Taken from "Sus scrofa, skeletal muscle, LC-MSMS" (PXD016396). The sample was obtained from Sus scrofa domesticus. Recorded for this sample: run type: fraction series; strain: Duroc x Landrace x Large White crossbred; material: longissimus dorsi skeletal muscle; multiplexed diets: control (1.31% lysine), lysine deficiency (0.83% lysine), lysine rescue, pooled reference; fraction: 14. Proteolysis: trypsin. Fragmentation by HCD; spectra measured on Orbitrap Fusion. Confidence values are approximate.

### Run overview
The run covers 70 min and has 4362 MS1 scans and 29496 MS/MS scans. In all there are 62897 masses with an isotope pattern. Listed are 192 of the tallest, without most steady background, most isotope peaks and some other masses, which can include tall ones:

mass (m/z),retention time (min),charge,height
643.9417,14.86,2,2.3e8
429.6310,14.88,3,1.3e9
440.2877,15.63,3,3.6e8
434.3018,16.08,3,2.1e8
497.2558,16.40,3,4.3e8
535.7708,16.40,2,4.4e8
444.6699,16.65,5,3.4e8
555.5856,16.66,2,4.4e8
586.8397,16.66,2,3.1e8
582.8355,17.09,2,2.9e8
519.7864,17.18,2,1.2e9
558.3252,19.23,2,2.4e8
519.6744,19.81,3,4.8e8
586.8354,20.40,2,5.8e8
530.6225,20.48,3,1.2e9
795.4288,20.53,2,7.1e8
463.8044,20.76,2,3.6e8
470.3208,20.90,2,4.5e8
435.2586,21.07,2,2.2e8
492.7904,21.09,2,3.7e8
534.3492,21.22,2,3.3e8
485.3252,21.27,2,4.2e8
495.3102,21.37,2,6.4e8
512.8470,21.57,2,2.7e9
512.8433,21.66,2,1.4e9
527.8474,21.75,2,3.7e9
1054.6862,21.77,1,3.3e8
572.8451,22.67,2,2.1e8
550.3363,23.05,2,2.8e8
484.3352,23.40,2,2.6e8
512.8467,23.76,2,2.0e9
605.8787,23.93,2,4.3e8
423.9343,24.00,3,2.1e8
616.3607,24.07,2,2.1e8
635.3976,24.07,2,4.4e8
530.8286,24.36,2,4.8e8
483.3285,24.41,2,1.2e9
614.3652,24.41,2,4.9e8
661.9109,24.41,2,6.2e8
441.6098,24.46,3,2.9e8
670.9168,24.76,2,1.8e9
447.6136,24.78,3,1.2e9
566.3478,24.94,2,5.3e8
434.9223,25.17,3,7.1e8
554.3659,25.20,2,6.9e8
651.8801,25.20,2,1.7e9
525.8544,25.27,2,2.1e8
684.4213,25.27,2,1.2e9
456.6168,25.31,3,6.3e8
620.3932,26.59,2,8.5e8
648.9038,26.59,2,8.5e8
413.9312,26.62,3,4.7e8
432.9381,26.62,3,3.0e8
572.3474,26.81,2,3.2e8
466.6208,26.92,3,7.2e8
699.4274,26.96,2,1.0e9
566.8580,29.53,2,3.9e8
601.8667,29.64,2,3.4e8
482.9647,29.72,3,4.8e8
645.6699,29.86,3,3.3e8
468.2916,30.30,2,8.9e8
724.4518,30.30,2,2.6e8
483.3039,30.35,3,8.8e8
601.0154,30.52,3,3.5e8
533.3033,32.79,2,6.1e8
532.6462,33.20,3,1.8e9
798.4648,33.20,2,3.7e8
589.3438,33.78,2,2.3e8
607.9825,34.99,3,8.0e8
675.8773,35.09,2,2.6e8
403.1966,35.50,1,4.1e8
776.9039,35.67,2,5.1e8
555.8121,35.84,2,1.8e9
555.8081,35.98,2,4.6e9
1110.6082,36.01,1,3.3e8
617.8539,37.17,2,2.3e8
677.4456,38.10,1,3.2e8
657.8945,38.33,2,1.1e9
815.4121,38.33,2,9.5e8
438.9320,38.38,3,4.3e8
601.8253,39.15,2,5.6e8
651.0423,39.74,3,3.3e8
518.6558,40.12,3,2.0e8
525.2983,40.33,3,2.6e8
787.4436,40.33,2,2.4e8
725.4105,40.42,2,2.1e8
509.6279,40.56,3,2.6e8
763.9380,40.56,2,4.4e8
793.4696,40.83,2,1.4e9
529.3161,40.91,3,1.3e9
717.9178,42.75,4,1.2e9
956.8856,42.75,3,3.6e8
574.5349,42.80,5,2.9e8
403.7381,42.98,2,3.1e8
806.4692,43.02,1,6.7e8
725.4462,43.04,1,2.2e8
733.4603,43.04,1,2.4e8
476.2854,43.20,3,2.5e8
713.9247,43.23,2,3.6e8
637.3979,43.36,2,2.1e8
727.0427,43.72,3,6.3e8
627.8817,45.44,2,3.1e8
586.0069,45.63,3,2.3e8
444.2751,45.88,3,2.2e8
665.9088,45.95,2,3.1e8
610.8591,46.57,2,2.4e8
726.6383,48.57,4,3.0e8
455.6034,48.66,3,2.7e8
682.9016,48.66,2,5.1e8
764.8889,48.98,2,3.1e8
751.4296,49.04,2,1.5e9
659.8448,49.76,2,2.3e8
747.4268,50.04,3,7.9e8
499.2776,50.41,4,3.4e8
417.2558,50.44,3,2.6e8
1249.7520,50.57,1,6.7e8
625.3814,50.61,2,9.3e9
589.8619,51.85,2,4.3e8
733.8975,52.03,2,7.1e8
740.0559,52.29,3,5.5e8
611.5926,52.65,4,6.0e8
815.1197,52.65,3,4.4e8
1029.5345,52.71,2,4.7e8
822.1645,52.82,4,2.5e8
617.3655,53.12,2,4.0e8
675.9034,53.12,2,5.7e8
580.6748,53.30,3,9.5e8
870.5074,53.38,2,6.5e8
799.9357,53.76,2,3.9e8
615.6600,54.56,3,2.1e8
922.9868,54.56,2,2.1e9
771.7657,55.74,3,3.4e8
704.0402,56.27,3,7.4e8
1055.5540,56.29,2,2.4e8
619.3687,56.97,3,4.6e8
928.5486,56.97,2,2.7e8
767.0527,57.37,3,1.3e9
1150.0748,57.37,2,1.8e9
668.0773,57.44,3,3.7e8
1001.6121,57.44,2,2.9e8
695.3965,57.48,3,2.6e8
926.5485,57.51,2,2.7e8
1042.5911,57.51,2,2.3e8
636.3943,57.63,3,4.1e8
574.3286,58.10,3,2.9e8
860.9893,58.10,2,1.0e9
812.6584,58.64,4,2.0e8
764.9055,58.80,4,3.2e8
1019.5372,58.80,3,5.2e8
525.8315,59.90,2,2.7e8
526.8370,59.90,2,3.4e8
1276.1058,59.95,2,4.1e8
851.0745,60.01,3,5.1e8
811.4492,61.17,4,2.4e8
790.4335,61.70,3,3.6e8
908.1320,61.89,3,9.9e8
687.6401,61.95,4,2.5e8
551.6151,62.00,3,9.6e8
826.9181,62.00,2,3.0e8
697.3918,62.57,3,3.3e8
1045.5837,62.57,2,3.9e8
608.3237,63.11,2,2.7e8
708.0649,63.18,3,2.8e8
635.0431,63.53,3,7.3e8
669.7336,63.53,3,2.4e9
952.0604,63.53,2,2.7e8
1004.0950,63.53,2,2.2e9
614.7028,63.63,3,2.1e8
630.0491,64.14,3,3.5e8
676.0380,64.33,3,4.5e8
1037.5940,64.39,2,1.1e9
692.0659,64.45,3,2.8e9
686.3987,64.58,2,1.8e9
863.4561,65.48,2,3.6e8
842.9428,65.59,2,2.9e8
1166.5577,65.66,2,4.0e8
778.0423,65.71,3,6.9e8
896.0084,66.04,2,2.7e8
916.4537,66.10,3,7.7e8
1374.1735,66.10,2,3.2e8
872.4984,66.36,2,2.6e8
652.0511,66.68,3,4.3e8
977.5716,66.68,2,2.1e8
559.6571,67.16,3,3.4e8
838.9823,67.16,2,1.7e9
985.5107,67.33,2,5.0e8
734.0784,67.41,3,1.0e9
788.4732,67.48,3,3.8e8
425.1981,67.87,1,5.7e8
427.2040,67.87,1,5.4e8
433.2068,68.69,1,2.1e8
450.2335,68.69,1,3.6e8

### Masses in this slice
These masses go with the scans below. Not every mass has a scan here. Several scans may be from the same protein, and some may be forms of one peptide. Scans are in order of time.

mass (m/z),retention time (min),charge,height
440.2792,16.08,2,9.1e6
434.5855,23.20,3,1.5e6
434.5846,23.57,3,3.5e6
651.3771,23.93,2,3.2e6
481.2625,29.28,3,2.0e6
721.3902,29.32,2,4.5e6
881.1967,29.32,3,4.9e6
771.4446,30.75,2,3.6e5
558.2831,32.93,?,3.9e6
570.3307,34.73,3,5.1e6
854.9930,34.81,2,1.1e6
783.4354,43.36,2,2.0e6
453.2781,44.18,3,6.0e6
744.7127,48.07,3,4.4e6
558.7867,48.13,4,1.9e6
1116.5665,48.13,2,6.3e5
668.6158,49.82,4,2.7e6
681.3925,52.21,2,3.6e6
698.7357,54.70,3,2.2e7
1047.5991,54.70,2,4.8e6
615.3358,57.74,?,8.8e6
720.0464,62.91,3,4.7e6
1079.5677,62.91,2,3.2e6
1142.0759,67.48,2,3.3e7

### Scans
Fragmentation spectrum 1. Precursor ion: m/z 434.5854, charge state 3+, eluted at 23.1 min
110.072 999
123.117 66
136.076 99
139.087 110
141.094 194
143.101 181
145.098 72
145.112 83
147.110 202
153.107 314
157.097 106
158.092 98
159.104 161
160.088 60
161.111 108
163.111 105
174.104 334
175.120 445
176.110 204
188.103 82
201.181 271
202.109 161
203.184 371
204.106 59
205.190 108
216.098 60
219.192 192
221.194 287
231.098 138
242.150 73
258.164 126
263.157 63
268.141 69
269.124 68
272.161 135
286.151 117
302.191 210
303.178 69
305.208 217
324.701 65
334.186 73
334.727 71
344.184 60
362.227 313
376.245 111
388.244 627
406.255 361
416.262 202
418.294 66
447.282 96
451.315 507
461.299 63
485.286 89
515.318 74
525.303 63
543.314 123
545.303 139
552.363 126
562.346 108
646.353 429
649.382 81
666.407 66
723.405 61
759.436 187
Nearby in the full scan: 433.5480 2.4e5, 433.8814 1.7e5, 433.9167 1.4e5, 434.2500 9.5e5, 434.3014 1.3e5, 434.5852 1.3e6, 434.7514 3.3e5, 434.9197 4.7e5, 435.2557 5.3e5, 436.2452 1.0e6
Peptide: (+304.21)-THLTELQR
Confidence: 0.99
Peaks accounted for: 110.072 H immonium | 158.092 y1-NH3 | 175.120 y1 | 263.157 b2-H2O^2+ | 272.161 b2^2+ | 286.151 y2-NH3 | 303.178 y2 | 344.184 int(LTE) | 416.262 y3 | 515.318 a2 | 525.303 b2-H2O | 543.314 b2 | 545.303 y4 | 646.353 y5 | 759.436 y6

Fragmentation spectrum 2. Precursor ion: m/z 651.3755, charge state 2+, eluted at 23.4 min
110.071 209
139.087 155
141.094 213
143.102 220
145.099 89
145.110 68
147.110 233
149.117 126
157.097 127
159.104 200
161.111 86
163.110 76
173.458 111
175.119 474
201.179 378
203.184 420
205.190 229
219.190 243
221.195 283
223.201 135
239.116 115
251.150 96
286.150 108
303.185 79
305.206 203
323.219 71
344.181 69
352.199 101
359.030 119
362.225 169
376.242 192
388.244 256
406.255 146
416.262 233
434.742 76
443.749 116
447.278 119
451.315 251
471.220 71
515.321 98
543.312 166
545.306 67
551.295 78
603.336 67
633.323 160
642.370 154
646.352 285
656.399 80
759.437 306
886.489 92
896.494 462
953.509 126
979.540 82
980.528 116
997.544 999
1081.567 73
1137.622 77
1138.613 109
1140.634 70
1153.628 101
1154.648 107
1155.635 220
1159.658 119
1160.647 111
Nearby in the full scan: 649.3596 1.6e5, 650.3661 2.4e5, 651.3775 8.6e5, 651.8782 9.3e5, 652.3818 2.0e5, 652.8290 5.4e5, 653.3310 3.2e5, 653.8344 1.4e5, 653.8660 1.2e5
The same neutral mass as scan 1, at another charge and at about the same time. The peaks in common include that scan's b2, y1, y3, y4, y5 and y6.
Peptide: (+304.21)-THLTELQR
Confidence: 0.99
Peaks accounted for: 110.071 H immonium | 175.119 y1 | 286.150 y2-NH3 | 344.181 int(LTE) | 352.199 int(HLT) | 406.255 b1 | 416.262 y3 | 434.742 b5-H2O^2+ | 443.749 b5^2+ | 515.321 a2 | 543.312 b2 | 545.306 y4 | 642.370 prec-H2O^2+ | 646.352 y5 | 656.399 b3 | 759.437 y6 | 886.489 b5 | 896.494 y7

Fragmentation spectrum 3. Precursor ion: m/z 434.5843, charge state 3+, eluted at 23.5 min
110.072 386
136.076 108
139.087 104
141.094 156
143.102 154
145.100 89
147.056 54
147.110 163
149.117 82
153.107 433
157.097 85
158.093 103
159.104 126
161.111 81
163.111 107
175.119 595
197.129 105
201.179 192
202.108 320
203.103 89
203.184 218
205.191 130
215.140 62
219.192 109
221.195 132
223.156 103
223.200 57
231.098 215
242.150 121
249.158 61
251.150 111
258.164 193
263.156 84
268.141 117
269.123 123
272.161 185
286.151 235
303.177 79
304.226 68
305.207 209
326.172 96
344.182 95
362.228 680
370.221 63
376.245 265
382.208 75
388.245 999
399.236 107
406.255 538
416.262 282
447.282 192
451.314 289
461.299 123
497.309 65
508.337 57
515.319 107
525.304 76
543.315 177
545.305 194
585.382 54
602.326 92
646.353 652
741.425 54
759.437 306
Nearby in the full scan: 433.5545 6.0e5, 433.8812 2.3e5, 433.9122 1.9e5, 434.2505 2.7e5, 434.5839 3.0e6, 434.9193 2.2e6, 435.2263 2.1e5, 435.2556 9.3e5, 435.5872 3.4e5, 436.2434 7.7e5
Same precursor as scan 1 and at about the same time. Recurring here: that scan's b2, b2^2+, y1, y2, y3, y4, y5 and y6.
Peptide: (+304.21)-THLTELQR
Confidence: 0.99
Peaks accounted for: 110.072 H immonium | 158.093 y1-NH3 | 175.119 y1 | 263.156 b2-H2O^2+ | 272.161 b2^2+ | 286.151 y2-NH3 | 303.177 y2 | 326.172 int(LTE-H2O) | 344.182 int(LTE) | 370.221 b4-H2O^2+ | 399.236 y3-NH3 | 416.262 y3 | 525.304 b2-H2O | 543.315 b2 | 545.305 y4 | 646.353 y5 | 741.425 y6-H2O | 759.437 y6

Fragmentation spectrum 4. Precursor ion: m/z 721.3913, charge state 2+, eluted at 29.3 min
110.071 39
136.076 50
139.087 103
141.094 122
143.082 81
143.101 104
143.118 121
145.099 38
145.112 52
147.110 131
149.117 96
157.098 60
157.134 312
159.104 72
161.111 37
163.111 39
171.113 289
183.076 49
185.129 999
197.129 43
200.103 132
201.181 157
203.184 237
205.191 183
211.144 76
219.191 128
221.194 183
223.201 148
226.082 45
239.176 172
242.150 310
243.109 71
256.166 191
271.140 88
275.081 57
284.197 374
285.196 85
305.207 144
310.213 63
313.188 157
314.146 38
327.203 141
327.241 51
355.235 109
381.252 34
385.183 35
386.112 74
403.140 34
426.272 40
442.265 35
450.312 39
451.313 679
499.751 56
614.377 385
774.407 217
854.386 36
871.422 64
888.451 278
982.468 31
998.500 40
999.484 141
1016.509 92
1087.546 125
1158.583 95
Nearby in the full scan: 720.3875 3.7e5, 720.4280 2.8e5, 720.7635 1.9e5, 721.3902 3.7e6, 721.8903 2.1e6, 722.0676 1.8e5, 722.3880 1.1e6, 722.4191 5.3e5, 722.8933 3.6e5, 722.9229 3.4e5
Peptide: IAVAAQNC(+57.02)YK(+304.21)
Confidence: 0.99
Peaks accounted for: 136.076 Y immonium | 143.082 int(AA) | 143.118 int(AV-CO) | 157.134 a2 | 171.113 int(AV) | 185.129 b2 | 200.103 int(AQ) | 242.150 int(AVA) | 243.109 int(QN) | 271.140 int(AAQ) | 275.081 int(NC(+57.02)) | 284.197 b3 | 313.188 int(AVAA) | 314.146 int(AQN) | 355.235 b4 | 385.183 int(AAQN) | 403.140 int(QNC(+57.02)) | 426.272 b5 | 451.313 y1 | 614.377 y2 | 774.407 y3 | 871.422 y4-NH3 | 888.451 y4 | 999.484 y5-NH3 | 1016.509 y5 | 1087.546 y6 | 1158.583 y7

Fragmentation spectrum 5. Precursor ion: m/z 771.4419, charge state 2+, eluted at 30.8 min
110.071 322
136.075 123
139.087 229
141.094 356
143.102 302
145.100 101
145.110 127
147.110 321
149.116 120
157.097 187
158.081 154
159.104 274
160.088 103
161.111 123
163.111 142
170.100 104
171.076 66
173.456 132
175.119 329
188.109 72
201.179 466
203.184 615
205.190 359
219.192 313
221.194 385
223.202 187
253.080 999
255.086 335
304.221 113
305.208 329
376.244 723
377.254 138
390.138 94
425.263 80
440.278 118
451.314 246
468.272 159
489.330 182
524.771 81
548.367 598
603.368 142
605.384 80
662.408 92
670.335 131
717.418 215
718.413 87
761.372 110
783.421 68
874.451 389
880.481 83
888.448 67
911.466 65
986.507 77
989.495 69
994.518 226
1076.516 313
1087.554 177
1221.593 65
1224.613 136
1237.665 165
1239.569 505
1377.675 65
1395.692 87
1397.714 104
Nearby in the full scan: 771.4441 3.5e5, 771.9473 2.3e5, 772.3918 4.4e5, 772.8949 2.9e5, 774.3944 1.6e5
Peptide: (+304.21)-AINNYNPK(+304.21)
Confidence: 0.99
Peaks accounted for: 136.075 Y immonium | 305.208 cleaved tag | 376.244 b1 | 451.314 y1 | 489.330 b2 | 548.367 y2 | 603.368 b3 | 662.408 y3 | 717.418 b4 | 880.481 b5 | 994.518 b6

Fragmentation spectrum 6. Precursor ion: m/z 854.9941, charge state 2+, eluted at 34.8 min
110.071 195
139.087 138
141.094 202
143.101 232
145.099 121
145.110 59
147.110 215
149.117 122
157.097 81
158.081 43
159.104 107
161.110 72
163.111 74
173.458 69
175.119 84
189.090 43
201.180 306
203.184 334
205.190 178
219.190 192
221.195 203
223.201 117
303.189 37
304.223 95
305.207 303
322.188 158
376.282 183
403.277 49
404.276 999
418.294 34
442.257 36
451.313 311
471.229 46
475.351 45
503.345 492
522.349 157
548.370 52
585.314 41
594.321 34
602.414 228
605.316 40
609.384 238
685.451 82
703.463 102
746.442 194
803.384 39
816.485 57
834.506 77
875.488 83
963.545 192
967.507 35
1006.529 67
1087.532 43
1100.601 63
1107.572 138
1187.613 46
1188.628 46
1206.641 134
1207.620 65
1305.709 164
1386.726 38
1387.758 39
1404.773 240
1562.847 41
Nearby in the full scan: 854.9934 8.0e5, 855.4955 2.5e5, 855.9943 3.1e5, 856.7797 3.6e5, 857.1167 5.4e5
Peptide: (+304.21)-VVVTMEHSAK(+304.21)
Confidence: 0.99
Peaks accounted for: 110.071 H immonium | 376.282 a1 | 404.276 b1 | 451.313 y1 | 475.351 a2 | 503.345 b2 | 522.349 y2 | 585.314 b8-H2O^2+ | 594.321 b8^2+ | 602.414 b3 | 609.384 y3 | 685.451 b4-H2O | 703.463 b4 | 746.442 y4 | 816.485 b5-H2O | 834.506 b5 | 875.488 y5 | 963.545 b6 | 1006.529 y6 | 1100.601 b7 | 1107.572 y7 | 1188.628 y8-H2O | 1206.641 y8 | 1305.709 y9

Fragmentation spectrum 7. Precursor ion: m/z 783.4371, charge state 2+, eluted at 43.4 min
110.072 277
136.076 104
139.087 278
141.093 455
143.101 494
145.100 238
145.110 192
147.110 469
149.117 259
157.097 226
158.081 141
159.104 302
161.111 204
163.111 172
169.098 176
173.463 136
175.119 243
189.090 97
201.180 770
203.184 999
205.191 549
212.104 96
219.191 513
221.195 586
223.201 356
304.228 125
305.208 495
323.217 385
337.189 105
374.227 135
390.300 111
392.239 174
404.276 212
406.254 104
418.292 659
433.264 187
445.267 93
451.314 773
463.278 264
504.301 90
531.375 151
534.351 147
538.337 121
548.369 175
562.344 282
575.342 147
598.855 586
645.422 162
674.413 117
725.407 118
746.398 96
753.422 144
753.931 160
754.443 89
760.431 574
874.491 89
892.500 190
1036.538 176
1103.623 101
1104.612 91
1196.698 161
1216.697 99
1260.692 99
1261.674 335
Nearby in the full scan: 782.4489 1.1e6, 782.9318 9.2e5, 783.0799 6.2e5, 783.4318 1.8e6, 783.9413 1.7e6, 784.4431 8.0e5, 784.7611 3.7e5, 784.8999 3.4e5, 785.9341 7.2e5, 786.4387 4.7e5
Peptide: (+304.21)-SAVYGFADK(+304.21)
Confidence: 0.90
Peaks accounted for: 136.076 Y immonium | 305.208 cleaved tag | 392.239 b1 | 445.267 b2-H2O | 451.314 y1 | 463.278 b2 | 534.351 a3 | 562.344 b3 | 725.407 b4

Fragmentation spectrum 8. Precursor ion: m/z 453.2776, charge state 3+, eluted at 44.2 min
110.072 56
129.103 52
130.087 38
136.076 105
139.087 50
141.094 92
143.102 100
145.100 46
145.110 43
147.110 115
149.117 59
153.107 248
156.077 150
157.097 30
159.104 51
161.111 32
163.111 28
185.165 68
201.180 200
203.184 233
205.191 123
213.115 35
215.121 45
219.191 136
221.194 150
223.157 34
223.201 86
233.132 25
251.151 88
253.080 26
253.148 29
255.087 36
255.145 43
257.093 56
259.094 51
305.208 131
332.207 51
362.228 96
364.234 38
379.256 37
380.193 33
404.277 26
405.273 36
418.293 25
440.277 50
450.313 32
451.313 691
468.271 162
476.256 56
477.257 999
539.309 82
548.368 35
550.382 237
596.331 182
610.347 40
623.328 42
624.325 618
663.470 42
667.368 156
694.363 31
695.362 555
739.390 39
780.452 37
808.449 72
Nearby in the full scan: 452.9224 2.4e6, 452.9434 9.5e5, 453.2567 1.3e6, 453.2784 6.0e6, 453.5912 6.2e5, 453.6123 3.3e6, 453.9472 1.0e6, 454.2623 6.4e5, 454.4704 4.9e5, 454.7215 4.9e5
Peptide: (+304.21)-GDFALVK(+304.21)
Confidence: 0.50
Other possibilities: (+304.21)-GDFAIVK(+304.21), 0.50
Peaks accounted for, assuming the first: 362.228 b1 | 451.313 y1 | 477.257 b2 | 550.382 y2 | 596.331 a3 | 624.325 b3 | 663.470 y3 | 667.368 a4 | 695.362 b4 | 780.452 a5 | 808.449 b5

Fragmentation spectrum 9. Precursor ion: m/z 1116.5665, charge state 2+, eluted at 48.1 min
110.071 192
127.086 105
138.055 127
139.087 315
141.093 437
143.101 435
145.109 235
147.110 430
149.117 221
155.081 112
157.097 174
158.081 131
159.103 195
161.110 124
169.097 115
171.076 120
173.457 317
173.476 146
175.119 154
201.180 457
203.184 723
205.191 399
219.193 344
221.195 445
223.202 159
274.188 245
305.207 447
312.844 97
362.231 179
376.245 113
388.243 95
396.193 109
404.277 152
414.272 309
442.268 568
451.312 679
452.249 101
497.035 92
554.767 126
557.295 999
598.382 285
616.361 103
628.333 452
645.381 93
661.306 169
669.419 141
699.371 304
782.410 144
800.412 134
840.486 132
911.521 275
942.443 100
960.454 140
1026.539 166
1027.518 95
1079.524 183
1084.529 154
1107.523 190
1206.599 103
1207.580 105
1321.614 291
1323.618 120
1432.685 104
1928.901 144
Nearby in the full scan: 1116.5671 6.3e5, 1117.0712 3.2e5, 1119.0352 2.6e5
Peptide: (+304.21)-HDAATC(+57.02)FVDAGNAFK(+304.21)
Confidence: 0.99
Peaks accounted for: 110.071 H immonium | 414.272 a1 | 442.268 b1 | 451.312 y1 | 557.295 b2 | 598.382 y2 | 628.333 b3 | 661.306 b9^2+ | 669.419 y3 | 699.371 b4 | 782.410 b5-H2O | 800.412 b5 | 840.486 y5 | 911.521 y6 | 942.443 b6-H2O | 960.454 b6 | 1026.539 y7 | 1079.524 a7 | 1107.523 b7 | 1206.599 b8 | 1321.614 b9

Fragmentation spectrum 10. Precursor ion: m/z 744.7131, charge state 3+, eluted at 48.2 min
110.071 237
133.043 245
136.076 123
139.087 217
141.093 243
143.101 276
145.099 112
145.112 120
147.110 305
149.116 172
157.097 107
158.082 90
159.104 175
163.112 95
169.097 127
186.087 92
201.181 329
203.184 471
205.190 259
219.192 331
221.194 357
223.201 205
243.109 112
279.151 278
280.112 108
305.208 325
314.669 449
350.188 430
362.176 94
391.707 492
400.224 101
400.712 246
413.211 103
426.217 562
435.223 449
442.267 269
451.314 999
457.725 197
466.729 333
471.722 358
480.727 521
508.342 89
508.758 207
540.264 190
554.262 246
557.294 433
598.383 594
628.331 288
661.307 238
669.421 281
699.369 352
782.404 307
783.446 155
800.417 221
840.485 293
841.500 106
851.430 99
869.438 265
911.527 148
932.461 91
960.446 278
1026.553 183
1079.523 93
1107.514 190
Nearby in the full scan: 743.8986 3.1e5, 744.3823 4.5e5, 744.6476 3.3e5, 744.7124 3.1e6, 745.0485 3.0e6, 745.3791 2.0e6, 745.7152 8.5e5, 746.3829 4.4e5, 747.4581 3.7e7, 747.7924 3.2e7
The same neutral mass as scan 9, at another charge and at about the same time. The peaks in common include that scan's b7, b9^2+, y1, y2, y3, y5, y6 and y7.
Peptide: (+304.21)-HDAATC(+57.02)FVDAGNAFK(+304.21)
Confidence: 0.99
Peaks accounted for: 110.071 H immonium | 133.043 C(cam) immonium | 186.087 int(NA) | 243.109 int(AGN) | 279.151 b2^2+ | 314.669 b3^2+ | 350.188 b4^2+ | 391.707 b5-H2O^2+ | 400.712 b5^2+ | 442.267 b1 | 451.314 y1 | 471.722 b6-H2O^2+ | 480.727 b6^2+ | 554.262 b7^2+ | 557.294 b2 | 598.383 y2 | 628.331 b3 | 661.307 b9^2+ | 669.421 y3 | 699.369 b4 | 782.404 b5-H2O | 800.417 b5 | 840.485 y5 | 911.527 y6 | 960.446 b6 | 1026.553 y7 | 1079.523 a7 | 1107.514 b7

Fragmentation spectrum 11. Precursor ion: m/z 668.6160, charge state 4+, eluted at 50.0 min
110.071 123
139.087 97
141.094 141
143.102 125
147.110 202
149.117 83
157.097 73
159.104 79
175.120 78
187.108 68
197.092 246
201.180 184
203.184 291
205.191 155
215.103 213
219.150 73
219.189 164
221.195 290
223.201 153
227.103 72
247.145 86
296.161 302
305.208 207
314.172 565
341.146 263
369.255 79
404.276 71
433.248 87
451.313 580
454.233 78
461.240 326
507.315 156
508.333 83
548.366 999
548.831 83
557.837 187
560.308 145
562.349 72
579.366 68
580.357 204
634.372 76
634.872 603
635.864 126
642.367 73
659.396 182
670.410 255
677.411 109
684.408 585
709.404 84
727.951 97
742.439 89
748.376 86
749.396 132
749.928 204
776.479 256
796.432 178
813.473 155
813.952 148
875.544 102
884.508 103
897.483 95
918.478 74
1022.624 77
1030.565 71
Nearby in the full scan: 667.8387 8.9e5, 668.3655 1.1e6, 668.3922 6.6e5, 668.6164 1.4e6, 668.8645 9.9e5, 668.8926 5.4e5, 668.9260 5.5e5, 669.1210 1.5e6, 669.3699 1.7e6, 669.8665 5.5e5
Peptide: (+304.21)-K(+304.21)FETPGVMQFTSEEK(+304.21) with an M+1 precursor
Confidence: 0.98
Peaks accounted for: 369.255 b1^2+ | 451.313 y1 | 507.315 b3^2+ | 548.831 b4-H2O^2+ | 557.837 b4^2+ | 562.349 y2-H2O | 580.357 y2 | 634.872 b6^2+ | 684.408 b7^2+ | 709.404 y3 | 749.928 b8^2+ | 796.432 y4 | 813.952 b9^2+ | 897.483 y5

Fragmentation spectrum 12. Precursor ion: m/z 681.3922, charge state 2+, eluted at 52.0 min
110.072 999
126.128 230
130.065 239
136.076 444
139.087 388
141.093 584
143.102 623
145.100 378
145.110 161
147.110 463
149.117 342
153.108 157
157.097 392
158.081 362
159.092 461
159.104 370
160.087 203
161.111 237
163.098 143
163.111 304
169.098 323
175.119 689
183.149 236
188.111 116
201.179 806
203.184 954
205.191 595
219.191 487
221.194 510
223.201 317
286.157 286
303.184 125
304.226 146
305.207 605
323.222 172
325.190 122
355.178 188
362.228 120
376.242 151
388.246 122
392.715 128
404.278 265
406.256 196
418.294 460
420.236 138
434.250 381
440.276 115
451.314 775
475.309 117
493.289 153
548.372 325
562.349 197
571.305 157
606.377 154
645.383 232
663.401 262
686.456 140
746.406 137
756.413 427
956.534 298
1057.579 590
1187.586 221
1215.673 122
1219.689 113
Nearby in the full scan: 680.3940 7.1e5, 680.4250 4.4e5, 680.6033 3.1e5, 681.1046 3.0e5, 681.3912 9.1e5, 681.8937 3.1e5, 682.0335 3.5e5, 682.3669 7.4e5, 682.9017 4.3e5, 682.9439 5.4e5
Peptide: (+304.21)-TSLPWAVAGR
Confidence: 0.40
Peaks accounted for: 159.092 W immonium | 175.119 y1 | 406.256 b1 | 493.289 b2 | 606.377 b3 | 756.413 y7 | 956.534 y9

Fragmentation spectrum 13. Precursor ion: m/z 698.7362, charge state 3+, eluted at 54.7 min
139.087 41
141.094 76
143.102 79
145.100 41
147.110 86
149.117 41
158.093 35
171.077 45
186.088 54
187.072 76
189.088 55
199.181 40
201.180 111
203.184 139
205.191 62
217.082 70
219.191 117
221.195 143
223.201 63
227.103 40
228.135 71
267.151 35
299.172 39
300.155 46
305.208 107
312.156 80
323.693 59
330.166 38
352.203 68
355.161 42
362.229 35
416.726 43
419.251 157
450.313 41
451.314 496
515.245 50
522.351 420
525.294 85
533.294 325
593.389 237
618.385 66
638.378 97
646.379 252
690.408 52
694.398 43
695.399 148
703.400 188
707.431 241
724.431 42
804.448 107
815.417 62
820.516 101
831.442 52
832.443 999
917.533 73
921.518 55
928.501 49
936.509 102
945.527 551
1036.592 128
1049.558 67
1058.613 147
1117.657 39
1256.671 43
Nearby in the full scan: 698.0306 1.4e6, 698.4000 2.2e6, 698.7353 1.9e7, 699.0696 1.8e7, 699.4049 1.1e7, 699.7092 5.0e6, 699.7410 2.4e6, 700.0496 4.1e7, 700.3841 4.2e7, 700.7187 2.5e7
Peptide: (+304.21)-NNLGELIN(+0.98)TLNAAK(+304.21)
Confidence: 0.95
Peaks accounted for: 158.093 int(NA-CO) | 186.088 int(NA) | 187.072 int(GE) | 189.088 int(N(+0.98)T-CO) | 217.082 int(N(+0.98)T) | 228.135 int(NL) | 299.172 int(LNA) | 300.155 int(LGE) | 312.156 int(IN(+0.98)T-H2O) | 330.166 int(IN(+0.98)T) | 419.251 b1 | 451.314 y1 | 522.351 y2 | 533.294 b2 | 593.389 y3 | 618.385 a3 | 646.379 b3 | 690.408 y4-NH3 | 703.400 b4 | 707.431 y4 | 804.448 a5 | 815.417 b5-NH3 | 820.516 y5 | 832.443 b5 | 917.533 a6 | 928.501 b6-NH3 | 945.527 b6 | 1036.592 y7 | 1058.613 b7 | 1256.671 b9-H2O

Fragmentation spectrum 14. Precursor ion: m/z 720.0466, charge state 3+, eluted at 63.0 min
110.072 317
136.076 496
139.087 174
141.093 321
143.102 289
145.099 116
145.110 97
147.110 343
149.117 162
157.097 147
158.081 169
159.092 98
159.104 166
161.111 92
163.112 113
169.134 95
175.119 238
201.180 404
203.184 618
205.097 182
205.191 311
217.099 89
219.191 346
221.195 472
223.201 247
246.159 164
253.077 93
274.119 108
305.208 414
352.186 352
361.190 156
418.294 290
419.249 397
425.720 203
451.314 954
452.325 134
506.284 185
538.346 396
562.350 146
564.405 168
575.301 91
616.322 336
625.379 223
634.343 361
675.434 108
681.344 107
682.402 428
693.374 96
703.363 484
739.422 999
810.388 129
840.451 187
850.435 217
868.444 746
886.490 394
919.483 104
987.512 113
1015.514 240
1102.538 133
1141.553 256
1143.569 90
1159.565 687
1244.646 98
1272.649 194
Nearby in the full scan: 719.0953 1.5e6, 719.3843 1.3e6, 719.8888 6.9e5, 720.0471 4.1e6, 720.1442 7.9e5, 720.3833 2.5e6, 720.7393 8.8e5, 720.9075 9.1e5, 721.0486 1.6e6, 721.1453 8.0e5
Peptide: (+304.21)-NSQSFFSGLFGGSSK(+304.21)
Confidence: 0.99
Peaks accounted for: 205.097 int(FG) | 419.249 b1 | 451.314 y1 | 506.284 b2 | 538.346 y2 | 625.379 y3 | 634.343 b3 | 682.402 y4 | 703.363 b4-H2O | 739.422 y5 | 840.451 a5 | 850.435 b5-H2O | 868.444 b5 | 886.490 y6 | 987.512 a6 | 1015.514 b6 | 1102.538 b7 | 1141.553 b8-H2O | 1159.565 b8 | 1244.646 a9 | 1272.649 b9

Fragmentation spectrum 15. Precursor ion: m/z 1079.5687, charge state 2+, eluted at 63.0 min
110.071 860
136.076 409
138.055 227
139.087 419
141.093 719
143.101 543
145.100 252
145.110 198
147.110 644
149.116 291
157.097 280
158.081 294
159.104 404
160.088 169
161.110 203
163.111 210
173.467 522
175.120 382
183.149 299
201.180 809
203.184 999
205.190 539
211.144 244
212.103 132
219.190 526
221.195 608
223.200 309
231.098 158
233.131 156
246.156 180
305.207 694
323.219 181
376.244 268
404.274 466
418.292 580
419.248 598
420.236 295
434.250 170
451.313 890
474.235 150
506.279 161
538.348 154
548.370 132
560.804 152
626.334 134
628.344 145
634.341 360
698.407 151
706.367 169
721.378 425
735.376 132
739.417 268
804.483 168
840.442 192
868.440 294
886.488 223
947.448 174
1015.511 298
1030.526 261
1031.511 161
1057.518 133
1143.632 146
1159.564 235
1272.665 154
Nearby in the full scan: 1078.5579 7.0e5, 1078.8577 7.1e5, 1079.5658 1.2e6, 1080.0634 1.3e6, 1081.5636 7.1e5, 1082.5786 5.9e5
Same neutral mass as scan 14, at another charge and at about the same time. Shared peaks include that scan's b5, b6, b8, b9, y1, y2, y5 and y6.
Peptide: (+304.21)-NSQSFFSGLFGGSSK(+304.21)
Confidence: 0.99
Peaks accounted for: 419.248 b1 | 451.313 y1 | 506.279 b2 | 538.348 y2 | 634.341 b3 | 721.378 b4 | 739.417 y5 | 840.442 a5 | 868.440 b5 | 886.488 y6 | 1015.511 b6 | 1143.632 y9 | 1159.564 b8 | 1272.665 b9

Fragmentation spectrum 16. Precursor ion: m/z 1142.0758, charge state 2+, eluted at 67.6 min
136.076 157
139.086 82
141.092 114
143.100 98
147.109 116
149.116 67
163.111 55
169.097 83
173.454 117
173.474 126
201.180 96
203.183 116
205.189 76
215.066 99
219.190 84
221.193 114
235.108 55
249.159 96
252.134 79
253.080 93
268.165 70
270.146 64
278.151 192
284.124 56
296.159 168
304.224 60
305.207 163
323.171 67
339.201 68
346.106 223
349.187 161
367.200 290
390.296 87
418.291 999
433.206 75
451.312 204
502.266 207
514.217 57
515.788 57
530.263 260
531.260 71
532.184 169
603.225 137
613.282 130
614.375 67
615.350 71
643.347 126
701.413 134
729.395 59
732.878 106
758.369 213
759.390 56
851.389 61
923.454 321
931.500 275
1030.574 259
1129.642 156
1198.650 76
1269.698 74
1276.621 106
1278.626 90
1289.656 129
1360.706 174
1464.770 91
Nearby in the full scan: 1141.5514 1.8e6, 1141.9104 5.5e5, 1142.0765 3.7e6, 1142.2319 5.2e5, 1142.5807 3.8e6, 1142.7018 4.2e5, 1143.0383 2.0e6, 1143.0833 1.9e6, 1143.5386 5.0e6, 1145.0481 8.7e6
Peptide: (+304.21)-LPADTEVVC(+57.02)APPTAYIDF
Confidence: 0.90
Peaks accounted for: 136.076 Y immonium | 252.134 int(PTA-H2O) | 270.146 int(PTA) | 278.151 int(PPT-H2O) | 284.124 int(PAD) | 296.159 int(PPT) | 367.200 int(APPT) | 390.296 a1 | 418.291 b1 | 433.206 int(PTAY) | 514.217 int(PADTE) | 530.263 int(PPTAY) | 613.282 int(PADTEV) | 643.347 int(PPTAYI) | 701.413 b4 | 923.454 y8 | 931.500 b6 | 1030.574 b7 | 1129.642 b8 | 1289.656 b9 | 1360.706 b10

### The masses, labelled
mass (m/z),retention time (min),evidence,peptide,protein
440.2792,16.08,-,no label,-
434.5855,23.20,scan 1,(+304.21)-THLTELQR,2-oxoglutarate dehydrogenase complex component E1 (A0A480IZC4)
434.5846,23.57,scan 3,(+304.21)-THLTELQR,2-oxoglutarate dehydrogenase complex component E1 (A0A480IZC4)
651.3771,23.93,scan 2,(+304.21)-THLTELQR,2-oxoglutarate dehydrogenase complex component E1 (A0A480IZC4)
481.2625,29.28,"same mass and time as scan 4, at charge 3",IAVAAQNC(+57.02)YK(+304.21),Triosephosphate isomerase (A0A8D1F0W1)
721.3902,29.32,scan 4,IAVAAQNC(+57.02)YK(+304.21),Triosephosphate isomerase (A0A8D1F0W1)
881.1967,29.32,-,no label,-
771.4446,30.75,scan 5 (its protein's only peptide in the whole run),(+304.21)-AINNYNPK(+304.21),YTHDF3 (rests on one peptide)
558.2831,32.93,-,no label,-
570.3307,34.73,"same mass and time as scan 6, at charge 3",(+304.21)-VVVTMEHSAK(+304.21),OXCT1
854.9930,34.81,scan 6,(+304.21)-VVVTMEHSAK(+304.21),OXCT1
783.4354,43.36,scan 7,(+304.21)-SAVYGFADK(+304.21),SCCPDH
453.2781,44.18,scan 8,(+304.21)-GDFALVK(+304.21) (I or L uncertain),OXCT1
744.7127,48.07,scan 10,(+304.21)-HDAATC(+57.02)FVDAGNAFK(+304.21),NSF attachment protein alpha (A0A8D1BL34)
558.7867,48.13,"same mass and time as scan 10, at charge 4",(+304.21)-HDAATC(+57.02)FVDAGNAFK(+304.21),NSF attachment protein alpha (A0A8D1BL34)
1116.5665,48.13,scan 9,(+304.21)-HDAATC(+57.02)FVDAGNAFK(+304.21),NSF attachment protein alpha (A0A8D1BL34)
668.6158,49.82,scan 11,(+304.21)-K(+304.21)FETPGVMQFTSEEK(+304.21) with an M+1 precursor,2-oxoglutarate dehydrogenase complex component E1 (A0A480IZC4)
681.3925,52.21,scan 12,(+304.21)-TSLPWAVAGR (only a guess),"SCCPDH, if the peptide is right"
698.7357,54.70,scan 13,(+304.21)-NNLGELIN(+0.98)TLNAAK(+304.21),Triosephosphate isomerase (A0A8D1F0W1)
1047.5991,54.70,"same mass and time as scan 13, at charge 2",(+304.21)-NNLGELIN(+0.98)TLNAAK(+304.21),Triosephosphate isomerase (A0A8D1F0W1)
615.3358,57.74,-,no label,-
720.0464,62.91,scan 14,(+304.21)-NSQSFFSGLFGGSSK(+304.21),NSF attachment protein alpha (A0A8D1BL34)
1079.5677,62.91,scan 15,(+304.21)-NSQSFFSGLFGGSSK(+304.21),NSF attachment protein alpha (A0A8D1BL34)
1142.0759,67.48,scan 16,(+304.21)-LPADTEVVC(+57.02)APPTAYIDF,Triosephosphate isomerase (A0A8D1F0W1)

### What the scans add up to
- Scans 1, 2, 3 and 11: 2 peptides of 2-oxoglutarate dehydrogenase complex component E1 (A0A480IZC4). These scans cover residues 252-266 and 1016-1023 of its 1038 residues.
- Scans 4, 13 and 16: 3 peptides of Triosephosphate isomerase (A0A8D1F0W1). These scans cover residues 57-88 and 97-106 of its 320 residues.
- Scans 6 and 8: 2 peptides of Succinyl-CoA:3-ketoacid coenzyme A transferase 1, mitochondrial (OXCT1, Q29551). These scans cover residues 205-211 and 437-446 of its 520 residues.
- Scans 9, 10, 14 and 15: 2 peptides of NSF attachment protein alpha (A0A8D1BL34). These scans cover residues 23-37 and 79-93 of its 374 residues.